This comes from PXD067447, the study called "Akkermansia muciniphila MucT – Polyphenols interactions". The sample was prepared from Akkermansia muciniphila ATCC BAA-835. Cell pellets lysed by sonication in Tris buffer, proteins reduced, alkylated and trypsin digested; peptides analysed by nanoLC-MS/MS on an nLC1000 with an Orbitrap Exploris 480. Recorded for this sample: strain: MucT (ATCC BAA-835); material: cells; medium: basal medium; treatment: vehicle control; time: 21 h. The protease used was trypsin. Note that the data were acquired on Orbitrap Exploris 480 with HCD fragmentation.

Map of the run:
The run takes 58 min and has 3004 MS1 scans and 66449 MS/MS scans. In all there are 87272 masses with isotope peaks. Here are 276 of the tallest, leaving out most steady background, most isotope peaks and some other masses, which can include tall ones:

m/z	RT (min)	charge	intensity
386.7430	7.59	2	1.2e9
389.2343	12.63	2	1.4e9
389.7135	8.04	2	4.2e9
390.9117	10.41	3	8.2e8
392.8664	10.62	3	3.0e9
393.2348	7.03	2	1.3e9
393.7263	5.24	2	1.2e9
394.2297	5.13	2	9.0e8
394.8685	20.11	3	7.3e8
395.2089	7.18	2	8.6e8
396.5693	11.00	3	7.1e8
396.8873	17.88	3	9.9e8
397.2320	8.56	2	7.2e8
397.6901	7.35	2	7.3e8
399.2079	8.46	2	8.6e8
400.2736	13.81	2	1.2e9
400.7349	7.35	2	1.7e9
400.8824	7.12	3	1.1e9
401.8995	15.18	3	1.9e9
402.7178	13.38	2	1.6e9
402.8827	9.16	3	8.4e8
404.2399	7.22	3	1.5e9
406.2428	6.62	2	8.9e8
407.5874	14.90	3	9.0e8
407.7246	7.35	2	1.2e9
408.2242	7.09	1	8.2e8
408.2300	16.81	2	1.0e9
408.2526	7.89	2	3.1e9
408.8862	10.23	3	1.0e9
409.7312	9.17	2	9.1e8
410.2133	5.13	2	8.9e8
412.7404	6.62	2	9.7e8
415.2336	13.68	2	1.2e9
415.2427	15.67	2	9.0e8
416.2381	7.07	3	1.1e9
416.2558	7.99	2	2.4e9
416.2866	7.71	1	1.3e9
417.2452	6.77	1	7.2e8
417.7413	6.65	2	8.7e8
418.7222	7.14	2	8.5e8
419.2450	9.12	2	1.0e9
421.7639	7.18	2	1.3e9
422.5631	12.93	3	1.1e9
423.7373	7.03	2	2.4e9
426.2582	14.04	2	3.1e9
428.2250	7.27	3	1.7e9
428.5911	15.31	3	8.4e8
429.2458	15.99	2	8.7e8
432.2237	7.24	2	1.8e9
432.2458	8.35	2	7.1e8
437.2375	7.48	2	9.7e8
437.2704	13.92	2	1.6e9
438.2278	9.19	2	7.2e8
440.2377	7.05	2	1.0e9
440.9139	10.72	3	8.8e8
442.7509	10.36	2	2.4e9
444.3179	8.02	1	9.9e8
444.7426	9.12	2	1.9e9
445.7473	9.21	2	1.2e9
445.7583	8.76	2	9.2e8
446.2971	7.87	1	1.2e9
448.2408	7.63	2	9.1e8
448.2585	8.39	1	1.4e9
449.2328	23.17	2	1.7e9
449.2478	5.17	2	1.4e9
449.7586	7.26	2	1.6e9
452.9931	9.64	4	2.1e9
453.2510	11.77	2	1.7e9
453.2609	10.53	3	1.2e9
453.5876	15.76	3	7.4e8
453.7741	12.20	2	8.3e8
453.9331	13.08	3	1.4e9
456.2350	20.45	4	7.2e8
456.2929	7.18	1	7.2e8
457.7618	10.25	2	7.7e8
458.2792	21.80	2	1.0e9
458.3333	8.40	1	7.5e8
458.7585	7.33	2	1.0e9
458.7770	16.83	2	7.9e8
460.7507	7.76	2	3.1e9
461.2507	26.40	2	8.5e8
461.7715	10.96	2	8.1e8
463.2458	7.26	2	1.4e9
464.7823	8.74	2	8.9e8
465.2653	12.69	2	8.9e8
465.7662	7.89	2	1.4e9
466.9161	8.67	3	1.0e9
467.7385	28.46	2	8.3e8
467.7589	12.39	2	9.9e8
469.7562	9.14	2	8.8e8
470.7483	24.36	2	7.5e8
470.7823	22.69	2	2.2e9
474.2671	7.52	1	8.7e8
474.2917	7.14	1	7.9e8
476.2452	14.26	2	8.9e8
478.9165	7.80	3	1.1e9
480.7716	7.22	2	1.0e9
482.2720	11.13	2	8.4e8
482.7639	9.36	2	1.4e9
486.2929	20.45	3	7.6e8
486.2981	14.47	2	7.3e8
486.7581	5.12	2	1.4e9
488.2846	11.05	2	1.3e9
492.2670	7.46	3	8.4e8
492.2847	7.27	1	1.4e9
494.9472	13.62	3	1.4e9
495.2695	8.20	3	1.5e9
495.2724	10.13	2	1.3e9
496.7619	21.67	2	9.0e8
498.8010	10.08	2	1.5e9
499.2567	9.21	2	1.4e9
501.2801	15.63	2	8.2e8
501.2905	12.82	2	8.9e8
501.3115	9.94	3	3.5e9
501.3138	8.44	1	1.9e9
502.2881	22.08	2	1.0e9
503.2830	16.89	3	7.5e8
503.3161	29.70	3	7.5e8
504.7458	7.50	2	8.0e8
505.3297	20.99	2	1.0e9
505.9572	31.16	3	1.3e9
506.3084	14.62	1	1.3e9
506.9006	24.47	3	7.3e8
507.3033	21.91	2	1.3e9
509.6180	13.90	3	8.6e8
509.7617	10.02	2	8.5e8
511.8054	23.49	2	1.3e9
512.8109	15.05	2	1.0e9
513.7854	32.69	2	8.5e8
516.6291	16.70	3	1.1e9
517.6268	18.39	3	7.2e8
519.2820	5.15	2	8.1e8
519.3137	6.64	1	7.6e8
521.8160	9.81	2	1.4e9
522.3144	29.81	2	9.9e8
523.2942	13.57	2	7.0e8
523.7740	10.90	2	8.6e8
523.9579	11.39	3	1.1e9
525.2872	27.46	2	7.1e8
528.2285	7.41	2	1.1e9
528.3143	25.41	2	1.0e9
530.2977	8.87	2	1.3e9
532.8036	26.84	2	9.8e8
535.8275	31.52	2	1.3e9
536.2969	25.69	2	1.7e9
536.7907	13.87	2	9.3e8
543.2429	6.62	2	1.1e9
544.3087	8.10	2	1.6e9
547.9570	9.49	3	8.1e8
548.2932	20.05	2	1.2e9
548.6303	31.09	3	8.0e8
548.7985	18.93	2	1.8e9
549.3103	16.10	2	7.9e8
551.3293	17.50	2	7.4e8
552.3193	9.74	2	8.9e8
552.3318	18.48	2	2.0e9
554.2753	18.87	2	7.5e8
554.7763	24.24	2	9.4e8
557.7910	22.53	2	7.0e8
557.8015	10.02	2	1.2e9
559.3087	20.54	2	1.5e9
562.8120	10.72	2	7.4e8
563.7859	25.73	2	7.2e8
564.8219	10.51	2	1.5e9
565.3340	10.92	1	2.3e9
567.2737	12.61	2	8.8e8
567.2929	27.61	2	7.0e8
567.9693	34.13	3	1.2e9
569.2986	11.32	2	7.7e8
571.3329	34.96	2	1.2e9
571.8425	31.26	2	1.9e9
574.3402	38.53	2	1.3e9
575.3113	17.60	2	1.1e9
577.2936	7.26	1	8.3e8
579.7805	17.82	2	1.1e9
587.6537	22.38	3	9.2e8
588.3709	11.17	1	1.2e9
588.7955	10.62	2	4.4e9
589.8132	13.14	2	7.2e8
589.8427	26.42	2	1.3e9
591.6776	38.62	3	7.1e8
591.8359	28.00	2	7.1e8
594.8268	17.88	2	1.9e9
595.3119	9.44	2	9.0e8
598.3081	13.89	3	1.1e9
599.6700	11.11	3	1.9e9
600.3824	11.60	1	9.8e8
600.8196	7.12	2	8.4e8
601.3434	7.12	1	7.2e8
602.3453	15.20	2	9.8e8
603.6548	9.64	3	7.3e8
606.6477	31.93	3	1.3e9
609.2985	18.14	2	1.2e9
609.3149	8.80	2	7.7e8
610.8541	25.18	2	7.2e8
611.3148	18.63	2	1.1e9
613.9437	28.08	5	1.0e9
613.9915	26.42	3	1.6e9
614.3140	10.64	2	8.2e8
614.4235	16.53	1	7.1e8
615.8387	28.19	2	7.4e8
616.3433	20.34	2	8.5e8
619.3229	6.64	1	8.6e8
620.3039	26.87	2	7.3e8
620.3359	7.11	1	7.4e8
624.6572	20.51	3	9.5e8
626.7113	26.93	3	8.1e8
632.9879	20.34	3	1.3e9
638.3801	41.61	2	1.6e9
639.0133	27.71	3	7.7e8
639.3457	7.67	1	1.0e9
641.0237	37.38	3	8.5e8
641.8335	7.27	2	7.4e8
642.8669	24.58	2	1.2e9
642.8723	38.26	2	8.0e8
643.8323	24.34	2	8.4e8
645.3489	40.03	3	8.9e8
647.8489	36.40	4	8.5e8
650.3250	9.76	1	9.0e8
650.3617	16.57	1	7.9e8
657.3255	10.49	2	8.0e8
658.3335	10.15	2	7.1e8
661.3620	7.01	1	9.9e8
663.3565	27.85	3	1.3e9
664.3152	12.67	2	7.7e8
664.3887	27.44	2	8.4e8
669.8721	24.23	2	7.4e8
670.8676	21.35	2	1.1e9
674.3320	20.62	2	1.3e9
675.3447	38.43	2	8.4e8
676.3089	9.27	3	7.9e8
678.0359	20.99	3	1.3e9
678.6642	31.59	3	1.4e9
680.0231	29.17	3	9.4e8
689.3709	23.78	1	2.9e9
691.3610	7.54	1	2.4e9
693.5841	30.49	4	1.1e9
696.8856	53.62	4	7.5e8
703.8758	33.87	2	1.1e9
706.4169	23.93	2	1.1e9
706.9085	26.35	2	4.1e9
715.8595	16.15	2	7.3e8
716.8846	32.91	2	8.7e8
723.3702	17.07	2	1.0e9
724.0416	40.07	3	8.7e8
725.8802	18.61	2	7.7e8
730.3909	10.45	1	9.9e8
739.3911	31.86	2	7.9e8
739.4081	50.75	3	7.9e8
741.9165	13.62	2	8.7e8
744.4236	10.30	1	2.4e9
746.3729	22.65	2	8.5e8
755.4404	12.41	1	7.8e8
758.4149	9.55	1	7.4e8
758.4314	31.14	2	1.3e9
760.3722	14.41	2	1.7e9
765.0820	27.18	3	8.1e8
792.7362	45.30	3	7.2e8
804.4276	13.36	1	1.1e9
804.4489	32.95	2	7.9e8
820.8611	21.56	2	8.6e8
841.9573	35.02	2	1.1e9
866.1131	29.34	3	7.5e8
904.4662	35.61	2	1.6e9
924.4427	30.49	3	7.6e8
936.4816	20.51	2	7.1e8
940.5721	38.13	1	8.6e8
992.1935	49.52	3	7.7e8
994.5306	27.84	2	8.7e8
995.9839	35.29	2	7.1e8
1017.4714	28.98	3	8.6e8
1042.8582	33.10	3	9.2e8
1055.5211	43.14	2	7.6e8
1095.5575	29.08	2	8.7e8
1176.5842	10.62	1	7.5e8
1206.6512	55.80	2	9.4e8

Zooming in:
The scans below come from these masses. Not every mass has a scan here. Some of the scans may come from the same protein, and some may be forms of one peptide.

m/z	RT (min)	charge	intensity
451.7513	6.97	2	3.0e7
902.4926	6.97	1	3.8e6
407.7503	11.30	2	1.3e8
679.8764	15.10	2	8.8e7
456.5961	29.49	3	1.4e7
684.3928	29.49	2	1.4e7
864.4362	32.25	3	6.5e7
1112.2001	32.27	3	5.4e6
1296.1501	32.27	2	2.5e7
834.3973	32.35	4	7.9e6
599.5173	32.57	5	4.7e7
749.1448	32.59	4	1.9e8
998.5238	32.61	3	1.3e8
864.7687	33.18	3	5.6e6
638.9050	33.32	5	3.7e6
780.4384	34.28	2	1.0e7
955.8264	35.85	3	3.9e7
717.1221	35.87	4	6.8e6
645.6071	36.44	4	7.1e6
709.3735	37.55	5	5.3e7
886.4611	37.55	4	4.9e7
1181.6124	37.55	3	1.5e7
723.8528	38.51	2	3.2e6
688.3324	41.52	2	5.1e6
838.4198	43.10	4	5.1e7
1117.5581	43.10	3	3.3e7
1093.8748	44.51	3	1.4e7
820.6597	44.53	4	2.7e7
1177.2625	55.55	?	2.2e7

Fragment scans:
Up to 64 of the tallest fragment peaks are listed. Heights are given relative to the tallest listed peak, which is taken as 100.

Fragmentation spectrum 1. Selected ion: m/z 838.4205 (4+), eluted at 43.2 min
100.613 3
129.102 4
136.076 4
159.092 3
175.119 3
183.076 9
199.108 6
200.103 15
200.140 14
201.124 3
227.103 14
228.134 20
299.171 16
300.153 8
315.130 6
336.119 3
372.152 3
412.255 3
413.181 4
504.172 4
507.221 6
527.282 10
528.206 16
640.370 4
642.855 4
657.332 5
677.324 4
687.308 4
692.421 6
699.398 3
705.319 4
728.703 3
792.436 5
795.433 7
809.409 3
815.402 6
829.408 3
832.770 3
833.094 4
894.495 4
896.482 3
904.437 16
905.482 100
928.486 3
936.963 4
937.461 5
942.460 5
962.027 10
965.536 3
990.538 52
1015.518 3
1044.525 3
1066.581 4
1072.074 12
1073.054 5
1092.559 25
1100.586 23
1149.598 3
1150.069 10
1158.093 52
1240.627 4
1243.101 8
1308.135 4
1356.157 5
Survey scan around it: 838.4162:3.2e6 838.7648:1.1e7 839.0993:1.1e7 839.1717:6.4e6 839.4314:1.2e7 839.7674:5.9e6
Candidates, best first: {"NLALDLPEWDPTLCIQCGKC[Propionamide]TAVCPHAVIR": "90%"}
Matched peaks:
- immonium W, 159.092
- y1, 175.119
- a2, 200.140
- b2, 228.134
- b3, 299.171
- int(ALD), 300.153
- b4, 412.255
- int(PEW), 413.181
- b5, 527.282
- int(PEWD), 528.206
- b6, 640.370
- y6, 692.421
- y20^3, 728.703
- y7, 795.433
- y8, 894.495
- y24^3, 904.437
- y17^2, 936.963
- y17^2 M+1, 937.461
- y9, 965.536
- y10, 1066.581
- y20^2, 1092.559
- y21^2, 1150.069
- y11, 1240.627
- y22^2, 1243.101
- y24^2, 1356.157

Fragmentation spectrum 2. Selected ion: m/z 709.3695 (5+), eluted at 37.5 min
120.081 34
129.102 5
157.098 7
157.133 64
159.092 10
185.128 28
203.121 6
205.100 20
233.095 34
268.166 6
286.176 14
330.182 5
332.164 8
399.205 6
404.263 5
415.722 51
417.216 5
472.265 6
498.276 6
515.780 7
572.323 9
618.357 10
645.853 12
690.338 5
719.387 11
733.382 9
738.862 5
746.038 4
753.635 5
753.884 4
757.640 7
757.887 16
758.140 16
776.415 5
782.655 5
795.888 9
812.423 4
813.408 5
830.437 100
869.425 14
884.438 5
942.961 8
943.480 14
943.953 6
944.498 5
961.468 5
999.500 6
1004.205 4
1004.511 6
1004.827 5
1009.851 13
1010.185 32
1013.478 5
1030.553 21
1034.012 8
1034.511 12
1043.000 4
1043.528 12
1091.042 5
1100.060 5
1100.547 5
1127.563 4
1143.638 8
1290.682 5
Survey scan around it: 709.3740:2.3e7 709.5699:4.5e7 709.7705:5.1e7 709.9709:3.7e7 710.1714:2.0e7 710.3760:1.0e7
Candidates, best first: {"ALTMVPAGKIHDKEEANWNFFLSLPDVDRTK": "99%"}
Matched peaks:
- immonium F, 120.081
- y1-18, 129.102
- a2, 157.133
- immonium W, 159.092
- b2, 185.128
- int(TM-28), 205.100
- int(TM), 233.095
- b3-18, 268.166
- b3, 286.176
- int(TMV), 332.164
- b4-18, 399.205
- y3, 404.263
- y7^2, 415.722
- b4, 417.216
- y8^2, 472.265
- b5-18, 498.276
- y9^2, 515.780
- y10^2, 572.323
- y5, 618.357
- y11^2, 645.853
- y12^2, 719.387
- y6, 733.382
- y13^2, 776.415
- y7-18, 812.423
- y7-17, 813.408
- y7, 830.437
- y26^3, 1009.851
- y26^3 M+1, 1010.185
- y9, 1030.553
- y18^2, 1091.042
- y10, 1143.638

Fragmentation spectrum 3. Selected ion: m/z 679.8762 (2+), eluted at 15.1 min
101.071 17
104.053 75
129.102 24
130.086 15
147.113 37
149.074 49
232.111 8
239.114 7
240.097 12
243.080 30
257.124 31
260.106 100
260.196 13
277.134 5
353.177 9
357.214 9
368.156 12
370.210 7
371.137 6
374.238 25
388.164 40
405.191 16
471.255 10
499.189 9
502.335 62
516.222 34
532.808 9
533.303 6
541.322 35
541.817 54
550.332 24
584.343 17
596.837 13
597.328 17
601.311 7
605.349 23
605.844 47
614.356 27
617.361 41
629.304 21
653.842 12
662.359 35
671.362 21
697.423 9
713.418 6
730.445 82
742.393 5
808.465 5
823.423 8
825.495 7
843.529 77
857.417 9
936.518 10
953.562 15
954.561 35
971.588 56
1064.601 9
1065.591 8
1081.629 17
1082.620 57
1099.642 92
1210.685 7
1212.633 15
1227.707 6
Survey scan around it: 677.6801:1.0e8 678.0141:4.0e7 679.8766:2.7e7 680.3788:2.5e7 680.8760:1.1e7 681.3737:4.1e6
Candidates, best first: {"MQQQILDKNIK": "50%", "MQQQILDKNLK": "50%"}
The I/L forms fit the peaks equally well.
Matched peaks (first sequence):
- immonium Q, 101.071
- immonium M, 104.053
- y1-18, 129.102
- y1-17, 130.086
- y1, 147.113
- a2, 232.111
- b2-17, 243.080
- int(QQ), 257.124
- b2, 260.106
- y2, 260.196
- y3-17, 357.214
- int(QQI), 370.210
- b3-17, 371.137
- y3, 374.238
- b3, 388.164
- int(LDKN), 471.255
- y4, 502.335
- b4, 516.222
- y9-18^2, 541.322
- y9-17^2, 541.817
- a5, 601.311
- y10-18^2, 605.349
- y10-17^2, 605.844
- y10^2, 614.356
- y5, 617.361
- b5, 629.304
- prec-17^2, 671.362
- y6-17, 713.418
- y6, 730.445
- b6, 742.393
- y7, 843.529
- b7, 857.417
- y8-17, 954.561
- y8, 971.588
- y9-18, 1081.629
- y9-17, 1082.620
- y9, 1099.642
- y10-17, 1210.685
- b10, 1212.633
- y10, 1227.707

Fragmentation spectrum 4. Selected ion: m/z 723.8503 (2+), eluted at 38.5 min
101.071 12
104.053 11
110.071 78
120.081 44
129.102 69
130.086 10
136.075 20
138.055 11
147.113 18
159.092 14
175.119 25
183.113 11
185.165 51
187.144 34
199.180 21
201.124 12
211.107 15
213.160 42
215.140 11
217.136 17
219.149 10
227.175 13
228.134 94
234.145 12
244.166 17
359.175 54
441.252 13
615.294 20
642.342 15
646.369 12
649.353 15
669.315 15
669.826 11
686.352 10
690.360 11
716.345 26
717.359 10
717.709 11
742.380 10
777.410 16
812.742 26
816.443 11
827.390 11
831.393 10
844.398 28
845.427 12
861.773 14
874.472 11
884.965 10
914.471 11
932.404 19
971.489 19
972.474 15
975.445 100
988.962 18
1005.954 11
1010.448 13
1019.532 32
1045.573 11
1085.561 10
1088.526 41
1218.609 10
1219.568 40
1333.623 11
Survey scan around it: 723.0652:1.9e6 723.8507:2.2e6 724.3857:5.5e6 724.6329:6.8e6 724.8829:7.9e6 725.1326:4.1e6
Candidates, best first: {"INMIMQTC[Propionamide]FFK": "90%"}
Matched peaks:
- immonium Q, 101.071
- immonium M, 104.053
- immonium F, 120.081
- y1-18, 129.102
- y1-17, 130.086
- y1, 147.113
- b2-17, 211.107
- b2, 228.134
- b3, 359.175
- y3, 441.252
- y4, 615.294
- y5, 716.345
- y6, 844.398
- y7, 975.445
- y8, 1088.526
- y9, 1219.568
- y10, 1333.623

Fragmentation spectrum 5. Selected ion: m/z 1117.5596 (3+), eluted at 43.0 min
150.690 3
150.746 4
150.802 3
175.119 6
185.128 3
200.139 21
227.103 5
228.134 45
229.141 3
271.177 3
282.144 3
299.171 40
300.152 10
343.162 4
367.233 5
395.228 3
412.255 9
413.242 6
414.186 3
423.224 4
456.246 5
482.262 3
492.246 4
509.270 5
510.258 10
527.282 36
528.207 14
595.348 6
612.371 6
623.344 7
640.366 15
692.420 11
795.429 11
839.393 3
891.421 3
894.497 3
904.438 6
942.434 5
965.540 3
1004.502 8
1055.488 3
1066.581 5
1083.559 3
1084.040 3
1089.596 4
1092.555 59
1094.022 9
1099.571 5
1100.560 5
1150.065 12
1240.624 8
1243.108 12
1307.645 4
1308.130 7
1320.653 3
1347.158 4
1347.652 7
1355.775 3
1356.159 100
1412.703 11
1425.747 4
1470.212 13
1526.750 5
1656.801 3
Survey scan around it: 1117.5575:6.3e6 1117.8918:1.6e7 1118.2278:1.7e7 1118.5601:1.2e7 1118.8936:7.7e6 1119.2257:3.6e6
Same neutral mass as scan 1, at another charge and at about the same time. Recurring here: that scan's y8, y9, y10, y11, y20^2, y21^2, y22^2 and y24^2.
Candidates, best first: {"NLALDLPEWDPTLCIQCGKC[Propionamide]TAVCPHAVIR": "90%"}
Matched peaks:
- y1, 175.119
- int(LA), 185.128
- a2, 200.139
- int(PE), 227.103
- b2, 228.134
- a3, 271.177
- b3-17, 282.144
- b3, 299.171
- b4-17, 395.228
- b4, 412.255
- int(LALD), 413.242
- b5-18, 509.270
- b5-17, 510.258
- b5, 527.282
- int(PEWD), 528.207
- a6, 612.371
- b6-17, 623.344
- b6, 640.366
- y6, 692.420
- y7, 795.429
- y8, 894.497
- y9, 965.540
- y10, 1066.581
- y20-17^2, 1084.040
- y20^2, 1092.555
- y21^2, 1150.065
- y11, 1240.624
- y22^2, 1243.108
- b12-18, 1347.652
- y24^2, 1356.159
- y25^2, 1412.703
- y13, 1425.747
- y26^2, 1470.212
- y27^2, 1526.750
- y15, 1656.801

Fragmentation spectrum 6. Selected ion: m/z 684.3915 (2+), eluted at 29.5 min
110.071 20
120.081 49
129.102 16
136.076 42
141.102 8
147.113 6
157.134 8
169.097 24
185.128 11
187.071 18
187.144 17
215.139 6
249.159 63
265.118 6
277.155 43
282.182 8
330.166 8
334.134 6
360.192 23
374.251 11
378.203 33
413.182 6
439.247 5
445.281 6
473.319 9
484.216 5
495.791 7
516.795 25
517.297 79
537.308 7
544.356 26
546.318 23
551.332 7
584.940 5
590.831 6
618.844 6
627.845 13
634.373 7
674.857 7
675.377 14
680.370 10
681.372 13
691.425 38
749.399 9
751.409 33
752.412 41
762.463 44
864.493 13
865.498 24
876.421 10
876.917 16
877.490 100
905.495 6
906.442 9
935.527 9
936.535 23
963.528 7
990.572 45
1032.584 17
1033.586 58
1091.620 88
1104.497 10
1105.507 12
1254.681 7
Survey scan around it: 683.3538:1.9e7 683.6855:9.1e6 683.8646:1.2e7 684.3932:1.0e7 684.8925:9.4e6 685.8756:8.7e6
Candidates, best first: {"LYTIDAFAVARK": "99%"}
Matched peaks:
- immonium F, 120.081
- y1-18, 129.102
- immonium Y, 136.076
- y1, 147.113
- int(TI-28), 187.144
- int(TI), 215.139
- a2, 249.159
- int(YT), 265.118
- b2, 277.155
- int(TID), 330.166
- b3-18, 360.192
- y3, 374.251
- b3, 378.203
- y8^2, 439.247
- y4, 473.319
- y9^2, 495.791
- y10-18^2, 537.308
- y5, 544.356
- y10^2, 546.318
- y11-18^2, 618.844
- y11^2, 627.845
- prec-18^2, 675.377
- y6, 691.425
- y7, 762.463
- y8, 877.490
- y9, 990.572
- y10, 1091.620
- y11, 1254.681
Looks chimeric with: EGFPAIAETFRK, charge 2, m/z 683.36; its peaks: b2 187.071, y4 551.332, y5 680.370, y6 751.409, y7 864.493, y8 935.527, y9 1032.584

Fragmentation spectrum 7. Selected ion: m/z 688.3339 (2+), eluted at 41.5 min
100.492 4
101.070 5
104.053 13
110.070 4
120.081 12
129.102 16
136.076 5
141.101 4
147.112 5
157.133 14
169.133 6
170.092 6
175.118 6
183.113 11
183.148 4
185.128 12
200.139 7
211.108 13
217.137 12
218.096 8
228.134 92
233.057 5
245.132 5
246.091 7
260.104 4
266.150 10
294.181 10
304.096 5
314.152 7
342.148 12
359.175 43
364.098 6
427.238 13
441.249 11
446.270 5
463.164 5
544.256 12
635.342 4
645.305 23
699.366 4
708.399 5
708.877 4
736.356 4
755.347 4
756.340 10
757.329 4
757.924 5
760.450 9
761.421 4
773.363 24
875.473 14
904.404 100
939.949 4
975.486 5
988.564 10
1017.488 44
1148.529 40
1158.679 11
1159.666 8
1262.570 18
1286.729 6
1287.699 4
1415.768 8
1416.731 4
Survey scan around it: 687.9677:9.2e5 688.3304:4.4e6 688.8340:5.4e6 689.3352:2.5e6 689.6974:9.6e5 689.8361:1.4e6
Against scan 4, the neutral mass is about 71.03 Da lighter. Recurring here: that scan's b2, b3, y1 and y3. Shifted by that mass: that scan's y4 to 544.256, y5 to 645.305, y6 to 773.363, y7 to 904.404, y8 to 1017.488.
Candidates, best first: {"INMIMQTCFFK": "99%"}
Matched peaks:
- immonium Q, 101.070
- immonium M, 104.053
- immonium F, 120.081
- y1-18, 129.102
- y1, 147.112
- a2, 200.139
- b2-17, 211.108
- int(MI-28), 217.137
- int(NM-28), 218.096
- b2, 228.134
- int(MI), 245.132
- int(NM), 246.091
- int(MQ), 260.104
- y2, 294.181
- y5-18^2, 314.152
- b3-17, 342.148
- b3, 359.175
- y3, 441.249
- y4, 544.256
- y5, 645.305
- y6-18, 755.347
- y6-17, 756.340
- y6, 773.363
- y7, 904.404
- y8, 1017.488
- y9, 1148.529
- y10, 1262.570
Looks chimeric with: IACEMVEQGLIDWKTAVR, charge 3, m/z 688.02; its peaks: y1 175.118, b2 185.128, y4 446.270, y6 760.450, y7 875.473, y12 1415.768

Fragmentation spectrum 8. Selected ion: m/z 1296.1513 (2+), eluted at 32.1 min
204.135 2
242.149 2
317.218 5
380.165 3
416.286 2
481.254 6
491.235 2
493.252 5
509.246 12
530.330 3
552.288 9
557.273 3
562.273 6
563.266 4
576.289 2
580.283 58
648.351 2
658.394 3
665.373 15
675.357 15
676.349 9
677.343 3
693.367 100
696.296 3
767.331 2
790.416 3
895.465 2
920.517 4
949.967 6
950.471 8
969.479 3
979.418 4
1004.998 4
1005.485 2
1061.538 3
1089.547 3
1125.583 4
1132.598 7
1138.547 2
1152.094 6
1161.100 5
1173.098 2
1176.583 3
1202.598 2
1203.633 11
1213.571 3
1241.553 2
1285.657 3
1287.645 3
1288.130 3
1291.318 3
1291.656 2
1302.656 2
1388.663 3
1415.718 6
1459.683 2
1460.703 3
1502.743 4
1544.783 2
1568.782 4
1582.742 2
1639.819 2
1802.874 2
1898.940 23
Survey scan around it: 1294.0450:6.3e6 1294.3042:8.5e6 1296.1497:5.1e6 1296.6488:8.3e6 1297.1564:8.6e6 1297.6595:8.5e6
Candidates, best first: {"TVNGHAIPPAMSPDAPDYVQNVLGK": "99%"}
Matched peaks:
- y2, 204.135
- y3, 317.218
- int(NGHA), 380.165
- y4, 416.286
- a5, 481.254
- b5-18, 491.235
- b5, 509.246
- y5, 530.330
- a6, 552.288
- b6-18, 562.273
- b6, 580.283
- y6, 658.394
- a7, 665.373
- b7-18, 675.357
- b7, 693.367
- b8, 790.416
- y8, 920.517
- y18^2, 949.967
- y18^2 M+1, 950.471
- b11, 1089.547
- y10, 1132.598
- b12, 1176.583
- y11, 1203.633
- prec-17^2, 1287.645
- b14, 1388.663
- y13, 1415.718
- b15, 1459.683
- y14, 1502.743
- y18, 1898.940

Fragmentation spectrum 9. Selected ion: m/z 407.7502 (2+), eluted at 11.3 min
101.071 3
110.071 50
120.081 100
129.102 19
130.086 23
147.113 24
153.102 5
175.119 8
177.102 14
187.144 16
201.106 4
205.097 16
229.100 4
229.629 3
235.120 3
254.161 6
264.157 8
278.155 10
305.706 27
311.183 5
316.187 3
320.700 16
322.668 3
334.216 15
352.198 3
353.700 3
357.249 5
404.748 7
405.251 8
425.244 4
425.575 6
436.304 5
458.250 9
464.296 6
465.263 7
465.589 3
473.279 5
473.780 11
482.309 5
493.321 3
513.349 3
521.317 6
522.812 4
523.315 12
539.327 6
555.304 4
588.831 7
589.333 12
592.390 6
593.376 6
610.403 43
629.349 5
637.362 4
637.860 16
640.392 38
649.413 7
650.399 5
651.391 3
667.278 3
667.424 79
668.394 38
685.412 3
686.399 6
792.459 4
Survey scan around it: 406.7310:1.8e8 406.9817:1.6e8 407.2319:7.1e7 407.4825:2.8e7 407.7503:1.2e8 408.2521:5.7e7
Candidates, best first: {"FGPRPIK": "99%"}
Matched peaks:
- immonium F, 120.081
- y1-18, 129.102
- y1-17, 130.086
- y1, 147.113
- a2, 177.102
- b2, 205.097
- b4^2, 229.629
- int(PR), 254.161
- b5^2, 278.155
- y5^2, 305.706
- int(GPR), 311.183
- y6^2, 334.216
- y3, 357.249
- b4, 458.250
- int(PRPI), 464.296
- y4, 513.349
- b5, 555.304
- y5-17, 593.376
- y5, 610.403
- a6, 640.392
- y6-17, 650.399
- y6, 667.424
- b6, 668.394

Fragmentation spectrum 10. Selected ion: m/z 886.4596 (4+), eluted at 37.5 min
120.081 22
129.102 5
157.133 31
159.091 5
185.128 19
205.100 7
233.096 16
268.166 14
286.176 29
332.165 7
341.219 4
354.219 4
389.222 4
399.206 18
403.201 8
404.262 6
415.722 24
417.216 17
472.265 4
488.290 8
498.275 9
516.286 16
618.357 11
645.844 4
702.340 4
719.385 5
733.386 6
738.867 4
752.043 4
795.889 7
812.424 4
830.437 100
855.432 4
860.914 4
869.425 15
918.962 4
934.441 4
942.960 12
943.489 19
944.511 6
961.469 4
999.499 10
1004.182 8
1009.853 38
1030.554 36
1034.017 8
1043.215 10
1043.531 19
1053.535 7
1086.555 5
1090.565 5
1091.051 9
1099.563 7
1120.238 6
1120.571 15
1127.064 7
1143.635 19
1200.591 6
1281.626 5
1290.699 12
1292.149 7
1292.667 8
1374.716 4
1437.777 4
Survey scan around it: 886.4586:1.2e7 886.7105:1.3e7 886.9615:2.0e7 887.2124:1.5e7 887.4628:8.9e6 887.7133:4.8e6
Same neutral mass as scan 2, at another charge and at about the same time. Recurring here: that scan's y6, y7, y7^2, y8^2, y9, y10, y12^2 and y26^3.
Candidates, best first: {"ALTMVPAGKIHDKEEANWNFFLSLPDVDRTK": "90%"}
Matched peaks:
- immonium F, 120.081
- y1-18, 129.102
- a2, 157.133
- immonium W, 159.091
- b2, 185.128
- int(TM-28), 205.100
- int(TM), 233.096
- b3-18, 268.166
- b3, 286.176
- int(TMV), 332.165
- a4, 389.222
- b4-18, 399.206
- y3, 404.262
- y7^2, 415.722
- b4, 417.216
- y8^2, 472.265
- a5, 488.290
- b5-18, 498.275
- b5, 516.286
- y5, 618.357
- y12^2, 719.385
- y6, 733.386
- y7-18, 812.424
- y7, 830.437
- y26^3, 1009.853
- y9, 1030.554
- b19^2, 1053.535
- y28^3, 1086.555
- y29^3, 1120.238
- y29^3 M+1, 1120.571
- b20^2, 1127.064
- y10, 1143.635
- b21^2, 1200.591
- y11, 1290.699
- b23-17^2, 1292.149
- y12, 1437.777

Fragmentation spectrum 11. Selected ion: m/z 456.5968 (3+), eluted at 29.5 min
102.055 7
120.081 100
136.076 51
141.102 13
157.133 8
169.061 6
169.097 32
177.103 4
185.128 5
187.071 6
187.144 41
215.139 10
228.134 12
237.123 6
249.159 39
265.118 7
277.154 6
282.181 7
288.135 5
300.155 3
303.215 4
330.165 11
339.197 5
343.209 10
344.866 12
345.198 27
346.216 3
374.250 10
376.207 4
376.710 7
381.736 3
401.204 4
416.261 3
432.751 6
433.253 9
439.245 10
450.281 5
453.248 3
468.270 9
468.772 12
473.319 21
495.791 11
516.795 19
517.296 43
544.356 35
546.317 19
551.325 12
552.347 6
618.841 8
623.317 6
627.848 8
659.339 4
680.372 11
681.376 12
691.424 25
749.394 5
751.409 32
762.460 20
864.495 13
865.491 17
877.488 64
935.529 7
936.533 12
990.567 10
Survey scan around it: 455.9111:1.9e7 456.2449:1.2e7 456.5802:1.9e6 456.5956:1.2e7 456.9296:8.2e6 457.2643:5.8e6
Same neutral mass as scan 6, in a different charge state and at about the same time. The peaks in common include that scan's y6, y7, y8, y8^2, y9, y9^2, y10^2 and y11^2.
Candidates, best first: {"LYTIDAFAVARK": "99%"}
Matched peaks:
- immonium F, 120.081
- immonium Y, 136.076
- int(TI-28), 187.144
- int(TI), 215.139
- int(YT-28), 237.123
- a2, 249.159
- int(YT), 265.118
- b2, 277.154
- int(IDA), 300.155
- y2, 303.215
- int(TID), 330.165
- y6^2, 346.216
- y3, 374.250
- y7^2, 381.736
- int(TIDA), 401.204
- y8^2, 439.245
- y4, 473.319
- y9^2, 495.791
- y5, 544.356
- y10^2, 546.317
- y11-18^2, 618.841
- y11^2, 627.848
- b6-18, 659.339
- y6, 691.424
- y7, 762.460
- y8, 877.488
- y9, 990.567
Looks chimeric with: EGFPAIAETFRK, charge 3, m/z 455.91; its peaks: b2 187.071, y3 450.281, y5 680.372, y6 751.409, y7 864.495, y8 935.529

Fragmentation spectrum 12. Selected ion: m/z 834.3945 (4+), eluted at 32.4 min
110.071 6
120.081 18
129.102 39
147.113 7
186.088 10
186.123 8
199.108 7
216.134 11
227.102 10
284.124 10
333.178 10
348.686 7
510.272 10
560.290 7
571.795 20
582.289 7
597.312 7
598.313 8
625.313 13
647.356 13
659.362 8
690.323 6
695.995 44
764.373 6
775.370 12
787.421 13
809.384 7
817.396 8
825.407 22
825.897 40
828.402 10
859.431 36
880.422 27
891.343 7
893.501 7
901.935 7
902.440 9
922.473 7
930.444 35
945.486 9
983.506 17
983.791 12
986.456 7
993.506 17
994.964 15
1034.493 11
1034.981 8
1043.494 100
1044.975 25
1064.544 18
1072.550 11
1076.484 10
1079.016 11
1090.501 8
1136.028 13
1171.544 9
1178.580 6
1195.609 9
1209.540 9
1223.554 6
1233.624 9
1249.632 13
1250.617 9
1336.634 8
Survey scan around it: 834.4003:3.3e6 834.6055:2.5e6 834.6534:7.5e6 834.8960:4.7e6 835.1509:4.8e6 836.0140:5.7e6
Candidates, best first: {"SKFFSPDALANAPEGFECLDAKHPDWKGEK": "90%"}
Matched peaks:
- immonium H, 110.071
- immonium F, 120.081
- y1-18, 129.102
- y1, 147.113
- int(AN), 186.088
- int(KG), 186.123
- b2-17, 199.108
- b2, 216.134
- int(PE), 227.102
- int(PDA), 284.124
- y3, 333.178
- b4, 510.272
- int(PDALAN), 582.289
- b5, 597.312
- y10^2, 598.313
- b12^2, 625.313
- y5, 647.356
- y18^3, 695.995
- b7, 809.384
- y14^2, 828.402
- y7, 859.431
- b8, 880.422
- y15^2, 901.935
- y15^2 M+1, 902.440
- y16^2, 930.444
- y17-17^2, 986.456
- b9, 993.506
- y17^2, 994.964
- y18-18^2, 1034.493
- y18-17^2, 1034.981
- y18^2, 1043.494
- b10, 1064.544
- y19^2, 1079.016
- y20^2, 1136.028
- y21^2, 1171.544
- b11, 1178.580
- y10, 1195.609
- b12, 1249.632
Looks chimeric with: GGIREFDWDFIGKK, charge 2, m/z 834.43; its peaks: b7 775.370, b9 1076.484, b10 1223.554, b11 1336.634

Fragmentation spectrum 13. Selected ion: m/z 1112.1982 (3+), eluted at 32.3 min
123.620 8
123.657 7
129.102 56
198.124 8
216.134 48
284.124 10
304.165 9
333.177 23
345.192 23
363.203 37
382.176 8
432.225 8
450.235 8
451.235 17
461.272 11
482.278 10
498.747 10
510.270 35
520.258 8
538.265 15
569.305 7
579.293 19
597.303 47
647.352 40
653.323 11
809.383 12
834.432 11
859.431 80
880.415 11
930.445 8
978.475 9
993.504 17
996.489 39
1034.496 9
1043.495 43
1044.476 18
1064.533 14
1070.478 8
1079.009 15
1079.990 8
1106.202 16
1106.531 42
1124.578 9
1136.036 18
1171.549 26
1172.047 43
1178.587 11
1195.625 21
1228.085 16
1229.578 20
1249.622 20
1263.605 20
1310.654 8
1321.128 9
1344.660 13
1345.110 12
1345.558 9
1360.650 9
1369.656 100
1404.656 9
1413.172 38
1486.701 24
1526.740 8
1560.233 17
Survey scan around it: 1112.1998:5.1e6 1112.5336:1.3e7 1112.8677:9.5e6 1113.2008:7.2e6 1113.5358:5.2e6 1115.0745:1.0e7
The same neutral mass as scan 12, at another charge and at about the same time. The peaks in common include that scan's y5, y7, y10, y16^2, y18^2, y19^2, y20^2 and y21^2.
Candidates, best first: {"SKFFSPDALANAPEGFECLDAKHPDWKGEK": "99%"}
Matched peaks:
- y1-18, 129.102
- b2-18, 198.124
- b2, 216.134
- int(PDA), 284.124
- y3, 333.177
- b3-18, 345.192
- b3, 363.203
- int(FFS), 382.176
- y4, 461.272
- a4, 482.278
- y8^2, 498.747
- b4, 510.270
- a5, 569.305
- b5-18, 579.293
- b5, 597.303
- y5, 647.352
- b7, 809.383
- y7, 859.431
- b8, 880.415
- y16^2, 930.445
- y8-18, 978.475
- b9, 993.504
- y8, 996.489
- y18-18^2, 1034.496
- y18^2, 1043.495
- b10, 1064.533
- b20^2, 1070.478
- y19^2, 1079.009
- prec-18^3, 1106.202
- prec-17^3, 1106.531
- y9, 1124.578
- y20^2, 1136.036
- y21^2, 1171.549
- y21^2 M+1, 1172.047
- b11, 1178.587
- y10, 1195.625
- y22^2, 1228.085
- b23-18^2, 1229.578
- b12, 1249.622
- y23^2, 1263.605
- y11, 1310.654
- y24^2, 1321.128
- y25-18^2, 1360.650
- y25^2, 1369.656
- y26-17^2, 1404.656
- y26^2, 1413.172
- y27^2, 1486.701
- y13, 1526.740
- y28^2, 1560.233

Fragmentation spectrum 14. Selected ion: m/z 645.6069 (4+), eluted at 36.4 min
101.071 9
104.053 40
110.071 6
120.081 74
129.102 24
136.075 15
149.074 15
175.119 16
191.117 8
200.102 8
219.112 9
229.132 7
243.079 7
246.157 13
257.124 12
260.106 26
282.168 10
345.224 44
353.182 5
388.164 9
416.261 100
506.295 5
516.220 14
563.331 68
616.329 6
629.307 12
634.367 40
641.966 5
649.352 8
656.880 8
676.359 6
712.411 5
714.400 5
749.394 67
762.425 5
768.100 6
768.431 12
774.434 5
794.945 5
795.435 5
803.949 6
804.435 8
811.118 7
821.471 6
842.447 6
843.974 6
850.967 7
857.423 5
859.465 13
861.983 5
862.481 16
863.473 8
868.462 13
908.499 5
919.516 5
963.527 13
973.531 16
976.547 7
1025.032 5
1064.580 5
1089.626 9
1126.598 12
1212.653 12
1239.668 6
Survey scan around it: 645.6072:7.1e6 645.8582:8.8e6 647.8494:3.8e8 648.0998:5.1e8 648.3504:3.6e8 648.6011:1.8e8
Candidates, best first: {"MQQQILDKNIKLYTIDAFAVAR": "99%"}
Matched peaks:
- immonium Q, 101.071
- immonium M, 104.053
- immonium F, 120.081
- immonium Y, 136.075
- y1, 175.119
- int(AF-28), 191.117
- int(AF), 219.112
- y2-17, 229.132
- b2-17, 243.079
- y2, 246.157
- int(QQ), 257.124
- b2, 260.106
- y5^2, 282.168
- y3, 345.224
- b3, 388.164
- y4, 416.261
- int(KLYT), 506.295
- b4, 516.220
- y5, 563.331
- b5, 629.307
- y6, 634.367
- b16^3, 649.352
- y7, 749.394
- b7, 857.423
- b14^2, 859.465
- y8, 862.481
- y16^2, 919.516
- y9, 963.527
- b16^2, 973.531
- y10, 1126.598
- b10, 1212.653
- y11, 1239.668

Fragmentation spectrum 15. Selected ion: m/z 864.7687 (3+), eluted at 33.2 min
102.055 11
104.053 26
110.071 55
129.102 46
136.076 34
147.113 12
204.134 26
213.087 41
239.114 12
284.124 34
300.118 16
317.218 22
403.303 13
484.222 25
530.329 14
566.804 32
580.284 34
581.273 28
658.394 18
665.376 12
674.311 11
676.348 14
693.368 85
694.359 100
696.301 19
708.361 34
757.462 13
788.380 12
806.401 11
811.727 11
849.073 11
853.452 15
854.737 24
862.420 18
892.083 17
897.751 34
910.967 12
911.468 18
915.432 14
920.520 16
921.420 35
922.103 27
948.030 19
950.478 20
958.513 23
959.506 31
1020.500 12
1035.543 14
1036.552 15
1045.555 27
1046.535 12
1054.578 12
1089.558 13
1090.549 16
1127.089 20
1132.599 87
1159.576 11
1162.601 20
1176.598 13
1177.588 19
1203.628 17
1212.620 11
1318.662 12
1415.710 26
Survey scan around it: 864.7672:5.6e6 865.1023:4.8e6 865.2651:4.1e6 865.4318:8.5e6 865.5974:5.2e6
Candidates, best first: {"TVNGHAIPPAMSPDAPDYVQNVLGK picked at isotope +1": "85%"}
Matched peaks:
- immonium M, 104.053
- immonium H, 110.071
- y1-18, 129.102
- immonium Y, 136.076
- y1, 147.113
- y2, 204.134
- int(PD), 213.087
- int(PDA), 284.124
- int(SPD), 300.118
- y3, 317.218
- int(PPAMS), 484.222
- y5, 530.329
- y10^2, 566.804
- b6, 580.284
- int(PPAMSP), 581.273
- y6, 658.394
- a7, 665.376
- b7-17, 676.348
- b7, 693.368
- y13^2, 708.361
- y7, 757.462
- y8, 920.520
- b10, 958.513
- y9, 1035.543
- y9 M+1, 1036.552
- b11, 1089.558
- y10, 1132.599
- y11, 1203.628
- y12, 1318.662
- y13, 1415.710

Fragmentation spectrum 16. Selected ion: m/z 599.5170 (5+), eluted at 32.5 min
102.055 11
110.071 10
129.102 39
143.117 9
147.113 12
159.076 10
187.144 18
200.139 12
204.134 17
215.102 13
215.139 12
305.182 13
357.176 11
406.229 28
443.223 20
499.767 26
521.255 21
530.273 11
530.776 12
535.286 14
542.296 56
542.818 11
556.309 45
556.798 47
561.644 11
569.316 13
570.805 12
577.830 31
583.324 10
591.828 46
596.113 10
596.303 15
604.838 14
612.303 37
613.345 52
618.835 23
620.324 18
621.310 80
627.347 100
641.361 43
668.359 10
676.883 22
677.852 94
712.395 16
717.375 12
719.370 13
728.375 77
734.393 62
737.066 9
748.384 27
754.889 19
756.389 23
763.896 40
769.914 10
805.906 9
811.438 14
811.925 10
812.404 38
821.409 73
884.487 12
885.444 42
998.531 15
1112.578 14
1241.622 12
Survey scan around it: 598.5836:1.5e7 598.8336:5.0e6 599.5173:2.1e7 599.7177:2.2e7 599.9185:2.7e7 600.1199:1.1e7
Candidates, best first: {"KGQEVVDKNIAAVDATLENLHQVDTTGK": "99%"}
Matched peaks:
- immonium E, 102.055
- immonium H, 110.071
- y1-18, 129.102
- y1, 147.113
- int(TG), 159.076
- int(TL-28), 187.144
- y2, 204.134
- int(VD), 215.102
- int(TL), 215.139
- y3, 305.182
- int(QEV), 357.176
- y4, 406.229
- b4, 443.223
- b9^2, 499.767
- y5, 521.255
- b5, 542.296
- b10^2, 556.309
- b11^2, 591.828
- prec-17^5, 596.113
- y11-18^2, 612.303
- b12-17^2, 618.835
- y6, 620.324
- y11^2, 621.310
- b12^2, 627.347
- b6, 641.361
- b13^2, 676.883
- y12^2, 677.852
- y13-18^2, 719.370
- y13^2, 728.375
- b14^2, 734.393
- y7, 748.384
- y14-18^2, 754.889
- b7, 756.389
- y14^2, 763.896
- b15^2, 769.914
- b16-18^2, 811.438
- b16-17^2, 811.925
- y15-18^2, 812.404
- y15^2, 821.409
- b8, 884.487
- y8, 885.444
- b9, 998.531
- y10, 1112.578
- y11, 1241.622

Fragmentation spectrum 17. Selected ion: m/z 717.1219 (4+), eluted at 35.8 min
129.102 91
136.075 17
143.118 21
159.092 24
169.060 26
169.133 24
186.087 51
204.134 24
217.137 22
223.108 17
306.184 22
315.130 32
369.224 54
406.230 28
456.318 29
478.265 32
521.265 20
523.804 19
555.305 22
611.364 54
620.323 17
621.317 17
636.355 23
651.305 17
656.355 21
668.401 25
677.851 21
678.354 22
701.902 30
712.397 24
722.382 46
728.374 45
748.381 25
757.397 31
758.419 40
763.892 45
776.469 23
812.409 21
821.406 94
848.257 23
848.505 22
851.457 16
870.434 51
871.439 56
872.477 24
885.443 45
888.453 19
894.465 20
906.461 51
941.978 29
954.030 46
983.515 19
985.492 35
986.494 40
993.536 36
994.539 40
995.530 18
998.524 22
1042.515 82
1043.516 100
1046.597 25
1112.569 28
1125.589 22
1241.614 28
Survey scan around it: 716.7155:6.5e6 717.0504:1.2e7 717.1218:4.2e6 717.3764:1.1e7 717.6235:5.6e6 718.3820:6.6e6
Compared with scan 16, the neutral mass is about 128.09 Da lighter. The peaks in common include scan 16's y7, y8, y10, y11, y12^2, y13^2, y14^2 and y15^2. Shifted by that mass: scan 16's b4 to 315.130 (b3 here), b9 to 870.434 (b8 here).
Candidates, best first: {"GQEVVDKNIAAVDATLENLHQVDTTGK": "99%"}
Matched peaks:
- y1-18, 129.102
- b2-17, 169.060
- b2, 186.087
- y2, 204.134
- b3, 315.130
- y4, 406.230
- y6, 620.323
- y12^2, 677.851
- y12^2 M+1, 678.354
- y13^2, 728.374
- y7, 748.381
- y14^2, 763.892
- y15-18^2, 812.409
- y15^2, 821.406
- b8, 870.434
- b8 M+1, 871.439
- y8, 885.443
- y17^2, 906.461
- y18^2, 941.978
- b9, 983.515
- y9, 998.524
- y10, 1112.569
- b11, 1125.589
- y11, 1241.614
Looks chimeric with: KITIPDPNNIGPMTTWPPR, charge 3, m/z 716.71; its peaks: y3 369.224, b4 456.318, y4 555.305, y5 656.355, b6 668.401, y6 757.397, y8 985.492, b9 993.536, y9 1042.515

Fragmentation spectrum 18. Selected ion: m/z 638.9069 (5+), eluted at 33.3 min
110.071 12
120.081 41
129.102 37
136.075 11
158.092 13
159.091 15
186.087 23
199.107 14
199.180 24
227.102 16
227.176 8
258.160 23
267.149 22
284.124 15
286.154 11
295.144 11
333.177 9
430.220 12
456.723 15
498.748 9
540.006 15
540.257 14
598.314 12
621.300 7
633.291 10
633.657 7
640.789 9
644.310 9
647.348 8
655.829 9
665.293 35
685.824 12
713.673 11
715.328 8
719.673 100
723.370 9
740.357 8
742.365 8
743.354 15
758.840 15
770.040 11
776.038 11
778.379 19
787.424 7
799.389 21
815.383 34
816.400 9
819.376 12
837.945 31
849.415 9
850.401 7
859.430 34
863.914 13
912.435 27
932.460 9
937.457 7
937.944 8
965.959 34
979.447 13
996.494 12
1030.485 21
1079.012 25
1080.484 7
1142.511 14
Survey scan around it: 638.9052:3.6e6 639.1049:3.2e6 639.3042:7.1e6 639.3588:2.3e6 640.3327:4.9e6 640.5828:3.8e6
Compared with scan 12, the neutral mass is about 144.05 Da lighter. Shared peaks include that scan's y3, y5, y7 and y10^2.
Candidates, best first: {"FFSPDALANAPEGFEC[Propionamide]LDAKHPDWKGEK": "75%"}
Matched peaks:
- immonium H, 110.071
- immonium F, 120.081
- y1-18, 129.102
- int(AN-28), 158.092
- immonium W, 159.091
- int(AN), 186.087
- int(PE-28), 199.107
- int(PE), 227.102
- a2, 267.149
- int(PDA), 284.124
- b2, 295.144
- y3, 333.177
- y7^2, 430.220
- y8^2, 498.748
- y10^2, 598.314
- y16^3, 644.310
- y5, 647.348
- y11^2, 655.829
- b6, 665.293
- y18^3, 719.673
- y19^3, 743.354
- b7, 778.379
- y13^2, 799.389
- b8, 849.415
- y7, 859.430
- y14^2, 863.914
- y15^2, 937.457
- y16^2, 965.959
- y8, 996.494
- y17^2, 1030.485
- y18^2, 1079.012

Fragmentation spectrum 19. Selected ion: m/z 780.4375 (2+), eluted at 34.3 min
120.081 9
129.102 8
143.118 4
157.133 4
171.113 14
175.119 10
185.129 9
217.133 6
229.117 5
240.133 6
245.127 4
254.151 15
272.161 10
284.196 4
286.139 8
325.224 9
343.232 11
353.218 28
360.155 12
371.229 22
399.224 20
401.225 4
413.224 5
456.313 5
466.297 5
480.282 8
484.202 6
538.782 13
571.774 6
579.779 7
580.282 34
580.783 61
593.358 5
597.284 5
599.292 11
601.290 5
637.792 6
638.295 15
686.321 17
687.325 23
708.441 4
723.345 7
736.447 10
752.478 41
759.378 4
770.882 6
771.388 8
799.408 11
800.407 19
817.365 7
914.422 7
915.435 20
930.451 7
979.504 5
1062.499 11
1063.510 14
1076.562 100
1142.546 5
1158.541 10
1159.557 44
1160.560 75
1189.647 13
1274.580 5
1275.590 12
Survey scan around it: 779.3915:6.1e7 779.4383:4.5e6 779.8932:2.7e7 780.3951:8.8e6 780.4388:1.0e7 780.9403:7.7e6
Candidates, best first: {"LASVIPADEAIGYIK": "99%"}
Matched peaks:
- y1-18, 129.102
- a2, 157.133
- b2, 185.129
- b3-18, 254.151
- b3, 272.161
- a4, 343.232
- b4-18, 353.218
- b4, 371.229
- b5-18, 466.297
- y4, 480.282
- int(PADEA), 484.202
- y10^2, 538.782
- int(PADEAI), 597.284
- y9, 979.504
- y10, 1076.562
- y11, 1189.647
Looks chimeric with: LGLDPFDLSGETHR, charge 2, m/z 778.89; its peaks: b2 171.113, y1 175.119, b3 284.196, b4 399.224, y3 413.224, y5 599.292, y6 686.321, y7 799.408

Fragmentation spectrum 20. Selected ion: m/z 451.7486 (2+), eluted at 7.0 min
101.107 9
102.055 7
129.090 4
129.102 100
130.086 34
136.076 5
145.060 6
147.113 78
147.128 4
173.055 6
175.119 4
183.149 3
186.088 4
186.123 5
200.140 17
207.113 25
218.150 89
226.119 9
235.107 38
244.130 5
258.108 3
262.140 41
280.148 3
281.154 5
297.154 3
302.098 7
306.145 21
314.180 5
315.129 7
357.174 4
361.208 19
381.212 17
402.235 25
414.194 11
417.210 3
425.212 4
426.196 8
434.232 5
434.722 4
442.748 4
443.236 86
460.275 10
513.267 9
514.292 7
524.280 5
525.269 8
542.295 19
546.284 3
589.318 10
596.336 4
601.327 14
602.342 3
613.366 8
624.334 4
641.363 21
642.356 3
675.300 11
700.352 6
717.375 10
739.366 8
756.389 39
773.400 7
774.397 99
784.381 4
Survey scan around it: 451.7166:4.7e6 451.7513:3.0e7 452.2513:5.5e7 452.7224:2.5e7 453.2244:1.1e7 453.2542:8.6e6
Against scan 16, the neutral mass is about 2091.07 Da lighter. Shared peaks include scan 16's b5, b6, b7 and y1.
Candidates, best first: {"KGQEVVDK": "90%"}
Matched peaks:
- a1, 101.107
- immonium E, 102.055
- y1-18, 129.102
- y1-17, 130.086
- y1, 147.113
- int(GQ), 186.088
- b2, 186.123
- y2-18, 244.130
- int(QE), 258.108
- y2, 262.140
- b3-17, 297.154
- b3, 314.180
- int(GQE), 315.129
- int(QEV), 357.174
- y3, 361.208
- b4-18, 425.212
- b4-17, 426.196
- prec-18^2, 442.748
- prec-17^2, 443.236
- y4, 460.275
- b5-18, 524.280
- b5-17, 525.269
- b5, 542.295
- y5, 589.318
- a6, 613.366
- b6-17, 624.334
- b6, 641.363
- y6-17, 700.352
- y6, 717.375
- b7-17, 739.366
- b7, 756.389
- y7, 774.397

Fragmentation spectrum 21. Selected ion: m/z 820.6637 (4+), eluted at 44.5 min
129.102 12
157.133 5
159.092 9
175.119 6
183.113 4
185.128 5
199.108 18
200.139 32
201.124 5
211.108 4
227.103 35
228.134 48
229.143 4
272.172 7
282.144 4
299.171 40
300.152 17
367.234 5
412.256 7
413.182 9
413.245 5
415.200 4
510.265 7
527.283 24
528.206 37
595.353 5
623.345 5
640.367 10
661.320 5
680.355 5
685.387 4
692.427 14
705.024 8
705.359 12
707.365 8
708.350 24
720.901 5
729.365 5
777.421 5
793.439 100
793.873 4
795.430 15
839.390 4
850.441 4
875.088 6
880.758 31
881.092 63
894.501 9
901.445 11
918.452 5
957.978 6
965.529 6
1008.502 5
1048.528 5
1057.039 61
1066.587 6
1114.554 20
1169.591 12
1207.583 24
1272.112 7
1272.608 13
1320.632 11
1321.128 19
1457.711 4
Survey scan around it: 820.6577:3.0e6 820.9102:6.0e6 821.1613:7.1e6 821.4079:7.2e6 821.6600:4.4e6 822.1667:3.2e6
Against scan 1, the neutral mass is about 71.03 Da lighter. Shared peaks include scan 1's b5, b6, y1, y6, y7, y8, y9 and y10. Shifted by that mass, divided by the ion's charge: that scan's y11 to 1169.591, y17^2 to 901.445, y20^2 to 1057.039, y20^3 to 705.024, y21^2 to 1114.554.
Candidates, best first: {"NLALDLPEWDPTLCIQCGKCTAVCPHAVIR": "99%"}
Matched peaks:
- int(LA-28), 157.133
- immonium W, 159.092
- y1, 175.119
- int(LA), 185.128
- int(PT), 199.108
- a2, 200.139
- b2-17, 211.108
- int(PE), 227.103
- b2, 228.134
- b3-17, 282.144
- b3, 299.171
- b4, 412.256
- int(PEW), 413.182
- int(PTLC), 415.200
- b5, 527.283
- int(PEWD), 528.206
- b6-17, 623.345
- b6, 640.367
- y6, 692.427
- y20^3, 705.024
- y20^3 M+1, 705.359
- y14^2, 729.365
- y7, 795.430
- y24^3, 880.758
- y24^3 M+1, 881.092
- y8, 894.501
- y17^2, 901.445
- y25^3, 918.452
- y18^2, 957.978
- y9, 965.529
- y19^2, 1008.502
- y20-17^2, 1048.528
- y20^2, 1057.039
- y10, 1066.587
- y21^2, 1114.554
- y11, 1169.591
- y22^2, 1207.583
- y23^2, 1272.112
- y23^2 M+1, 1272.608
- y24^2, 1320.632
- y24^2 M+1, 1321.128
- y14, 1457.711

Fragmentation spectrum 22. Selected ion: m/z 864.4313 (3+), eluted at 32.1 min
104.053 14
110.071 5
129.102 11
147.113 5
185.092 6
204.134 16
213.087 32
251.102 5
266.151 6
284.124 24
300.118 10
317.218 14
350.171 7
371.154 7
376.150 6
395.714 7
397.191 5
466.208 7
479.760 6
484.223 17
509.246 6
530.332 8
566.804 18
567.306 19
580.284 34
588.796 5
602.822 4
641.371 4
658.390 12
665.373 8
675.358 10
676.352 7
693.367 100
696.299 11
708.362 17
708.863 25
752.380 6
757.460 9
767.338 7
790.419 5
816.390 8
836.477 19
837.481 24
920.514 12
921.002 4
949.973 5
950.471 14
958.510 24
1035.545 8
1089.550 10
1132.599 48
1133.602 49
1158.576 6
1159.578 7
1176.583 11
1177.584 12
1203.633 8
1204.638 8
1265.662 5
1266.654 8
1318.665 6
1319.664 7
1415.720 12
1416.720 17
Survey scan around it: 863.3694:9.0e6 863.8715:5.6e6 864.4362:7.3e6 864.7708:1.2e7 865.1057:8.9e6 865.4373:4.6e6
The same neutral mass as scan 8, at another charge and at about the same time. Shared peaks include scan 8's y3, y5, y6, y8, y10, y11, y13 and y18^2.
Candidates, best first: {"TVNGHAIPPAMSPDAPDYVQNVLGK": "90%"}
Matched peaks:
- immonium M, 104.053
- immonium H, 110.071
- y1-18, 129.102
- y1, 147.113
- int(SP), 185.092
- y2, 204.134
- int(PD), 213.087
- int(PPA), 266.151
- int(PDA), 284.124
- int(SPD), 300.118
- y3, 317.218
- int(SPDA), 371.154
- int(PDY), 376.150
- b8^2, 395.714
- int(PPAM), 397.191
- b10^2, 479.760
- int(PPAMS), 484.223
- b5, 509.246
- y5, 530.332
- y10^2, 566.804
- y10^2 M+1, 567.306
- b6, 580.284
- b12^2, 588.796
- y6, 658.390
- a7, 665.373
- b7-18, 675.358
- b7, 693.367
- y13^2, 708.362
- y13^2 M+1, 708.863
- y7, 757.460
- b8, 790.419
- y8, 920.514
- y18^2, 949.973
- b10, 958.510
- y9, 1035.545
- b11, 1089.550
- y10, 1132.599
- y10 M+1, 1133.602
- b12-18, 1158.576
- b12-18 M+1, 1159.578
- b12, 1176.583
- b12 M+1, 1177.584
- y11, 1203.633
- y11 M+1, 1204.638
- y12, 1318.665
- y12 M+1, 1319.664
- y13, 1415.720
- y13 M+1, 1416.720

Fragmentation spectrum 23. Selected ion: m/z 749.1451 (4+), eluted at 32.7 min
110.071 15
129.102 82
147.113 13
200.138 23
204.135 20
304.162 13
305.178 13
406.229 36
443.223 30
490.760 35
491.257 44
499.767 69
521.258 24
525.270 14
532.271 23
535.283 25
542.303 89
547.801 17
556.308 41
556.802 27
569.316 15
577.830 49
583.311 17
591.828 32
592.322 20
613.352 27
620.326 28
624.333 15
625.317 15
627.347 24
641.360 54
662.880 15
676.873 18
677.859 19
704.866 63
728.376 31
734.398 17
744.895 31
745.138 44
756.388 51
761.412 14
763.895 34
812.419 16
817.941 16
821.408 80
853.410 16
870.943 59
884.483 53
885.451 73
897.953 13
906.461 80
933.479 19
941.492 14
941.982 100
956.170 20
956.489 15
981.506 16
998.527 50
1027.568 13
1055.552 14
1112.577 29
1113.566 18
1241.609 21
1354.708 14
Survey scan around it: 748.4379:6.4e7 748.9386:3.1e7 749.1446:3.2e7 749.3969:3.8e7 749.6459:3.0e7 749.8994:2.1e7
The same neutral mass as scan 16, in a different charge state and at about the same time. Recurring here: scan 16's y6, y8, y10, y11, y12^2, y13^2, y14^2 and y15^2.
Candidates, best first: {"KGQEVVDKNIAAVDATLENLHQVDTTGK": "99%"}
Matched peaks:
- immonium H, 110.071
- y1-18, 129.102
- y1, 147.113
- y2, 204.135
- y3, 305.178
- y4, 406.229
- b4, 443.223
- b9-18^2, 490.760
- b9-17^2, 491.257
- b9^2, 499.767
- y5, 521.258
- b5-17, 525.270
- b10-17^2, 547.801
- b10^2, 556.308
- b11-17^2, 583.311
- b11^2, 591.828
- y6, 620.326
- b6-17, 624.333
- b12^2, 627.347
- b6, 641.360
- b13^2, 676.873
- y12^2, 677.859
- y13^2, 728.376
- b14^2, 734.398
- prec-17^4, 744.895
- b7, 756.388
- y14^2, 763.895
- y15^2, 821.408
- y16^2, 870.943
- b8, 884.483
- y8, 885.451
- y17-17^2, 897.953
- y17^2, 906.461
- y18-17^2, 933.479
- b18^2, 941.492
- y18^2, 941.982
- b9-17, 981.506
- b9, 998.527
- y20^2, 1055.552
- y10, 1112.577
- y11, 1241.609
- y12, 1354.708

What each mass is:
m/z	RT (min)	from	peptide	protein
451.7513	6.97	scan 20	KGQEVVDK	Pyruvate flavodoxin/ferredoxin oxidoreductase domain protein (B2UQ98)
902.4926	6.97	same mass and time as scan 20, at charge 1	KGQEVVDK	Pyruvate flavodoxin/ferredoxin oxidoreductase domain protein (B2UQ98)
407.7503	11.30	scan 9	FGPRPIK	Pyruvate flavodoxin/ferredoxin oxidoreductase domain protein (B2UQ98)
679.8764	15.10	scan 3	MQQQILDKNIK (I or L uncertain)	Pyruvate flavodoxin/ferredoxin oxidoreductase domain protein (B2UQ98)
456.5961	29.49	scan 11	LYTIDAFAVARK	Pyruvate flavodoxin/ferredoxin oxidoreductase domain protein (B2UQ98)
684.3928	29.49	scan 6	LYTIDAFAVARK	Pyruvate flavodoxin/ferredoxin oxidoreductase domain protein (B2UQ98)
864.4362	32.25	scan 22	TVNGHAIPPAMSPDAPDYVQNVLGK	Pyruvate flavodoxin/ferredoxin oxidoreductase domain protein (B2UQ98)
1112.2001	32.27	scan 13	SKFFSPDALANAPEGFECLDAKHPDWKGEK	Pyruvate flavodoxin/ferredoxin oxidoreductase domain protein (B2UQ98)
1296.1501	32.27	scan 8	TVNGHAIPPAMSPDAPDYVQNVLGK	Pyruvate flavodoxin/ferredoxin oxidoreductase domain protein (B2UQ98)
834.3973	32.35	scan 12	SKFFSPDALANAPEGFECLDAKHPDWKGEK	Pyruvate flavodoxin/ferredoxin oxidoreductase domain protein (B2UQ98)
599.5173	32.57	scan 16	KGQEVVDKNIAAVDATLENLHQVDTTGK	Pyruvate flavodoxin/ferredoxin oxidoreductase domain protein (B2UQ98)
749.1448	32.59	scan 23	KGQEVVDKNIAAVDATLENLHQVDTTGK	Pyruvate flavodoxin/ferredoxin oxidoreductase domain protein (B2UQ98)
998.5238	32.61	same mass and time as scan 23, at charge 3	KGQEVVDKNIAAVDATLENLHQVDTTGK	Pyruvate flavodoxin/ferredoxin oxidoreductase domain protein (B2UQ98)
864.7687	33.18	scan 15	TVNGHAIPPAMSPDAPDYVQNVLGK picked at isotope +1	Pyruvate flavodoxin/ferredoxin oxidoreductase domain protein (B2UQ98)
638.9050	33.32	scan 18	FFSPDALANAPEGFEC[Propionamide]LDAKHPDWKGEK (uncertain)	Pyruvate flavodoxin/ferredoxin oxidoreductase domain protein (B2UQ98), if the peptide is right
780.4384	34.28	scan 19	LASVIPADEAIGYIK	Pyruvate flavodoxin/ferredoxin oxidoreductase domain protein (B2UQ98)
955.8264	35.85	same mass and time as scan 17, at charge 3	GQEVVDKNIAAVDATLENLHQVDTTGK	Pyruvate flavodoxin/ferredoxin oxidoreductase domain protein (B2UQ98)
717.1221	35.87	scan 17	GQEVVDKNIAAVDATLENLHQVDTTGK	Pyruvate flavodoxin/ferredoxin oxidoreductase domain protein (B2UQ98)
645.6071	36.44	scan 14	MQQQILDKNIKLYTIDAFAVAR	Pyruvate flavodoxin/ferredoxin oxidoreductase domain protein (B2UQ98)
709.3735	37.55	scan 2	ALTMVPAGKIHDKEEANWNFFLSLPDVDRTK	Pyruvate flavodoxin/ferredoxin oxidoreductase domain protein (B2UQ98)
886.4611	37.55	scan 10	ALTMVPAGKIHDKEEANWNFFLSLPDVDRTK	Pyruvate flavodoxin/ferredoxin oxidoreductase domain protein (B2UQ98)
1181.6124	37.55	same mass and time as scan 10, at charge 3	ALTMVPAGKIHDKEEANWNFFLSLPDVDRTK	Pyruvate flavodoxin/ferredoxin oxidoreductase domain protein (B2UQ98)
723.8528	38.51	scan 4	INMIMQTC[Propionamide]FFK	Pyruvate flavodoxin/ferredoxin oxidoreductase domain protein (B2UQ98)
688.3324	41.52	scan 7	INMIMQTCFFK	Pyruvate flavodoxin/ferredoxin oxidoreductase domain protein (B2UQ98)
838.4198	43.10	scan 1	NLALDLPEWDPTLCIQCGKC[Propionamide]TAVCPHAVIR	Pyruvate flavodoxin/ferredoxin oxidoreductase domain protein (B2UQ98)
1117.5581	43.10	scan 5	NLALDLPEWDPTLCIQCGKC[Propionamide]TAVCPHAVIR	Pyruvate flavodoxin/ferredoxin oxidoreductase domain protein (B2UQ98)
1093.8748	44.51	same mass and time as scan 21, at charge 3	NLALDLPEWDPTLCIQCGKCTAVCPHAVIR	Pyruvate flavodoxin/ferredoxin oxidoreductase domain protein (B2UQ98)
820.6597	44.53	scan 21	NLALDLPEWDPTLCIQCGKCTAVCPHAVIR	Pyruvate flavodoxin/ferredoxin oxidoreductase domain protein (B2UQ98)
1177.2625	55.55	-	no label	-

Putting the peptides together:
- Scans 1, 2, 3, 4, 5, 6, 7, 8, 9, 10, 11, 12, 13, 14, 15, 16, 17, 19, 20, 21, 22 and 23: 13 peptides of Pyruvate flavodoxin/ferredoxin oxidoreductase domain protein (Amuc_0799, B2UQ98). These scans cover residues 483-489, 542-564, 571-596, 606-658, 689-748 and 780-810 of its 1192 residues. Scan 18 may belong here too.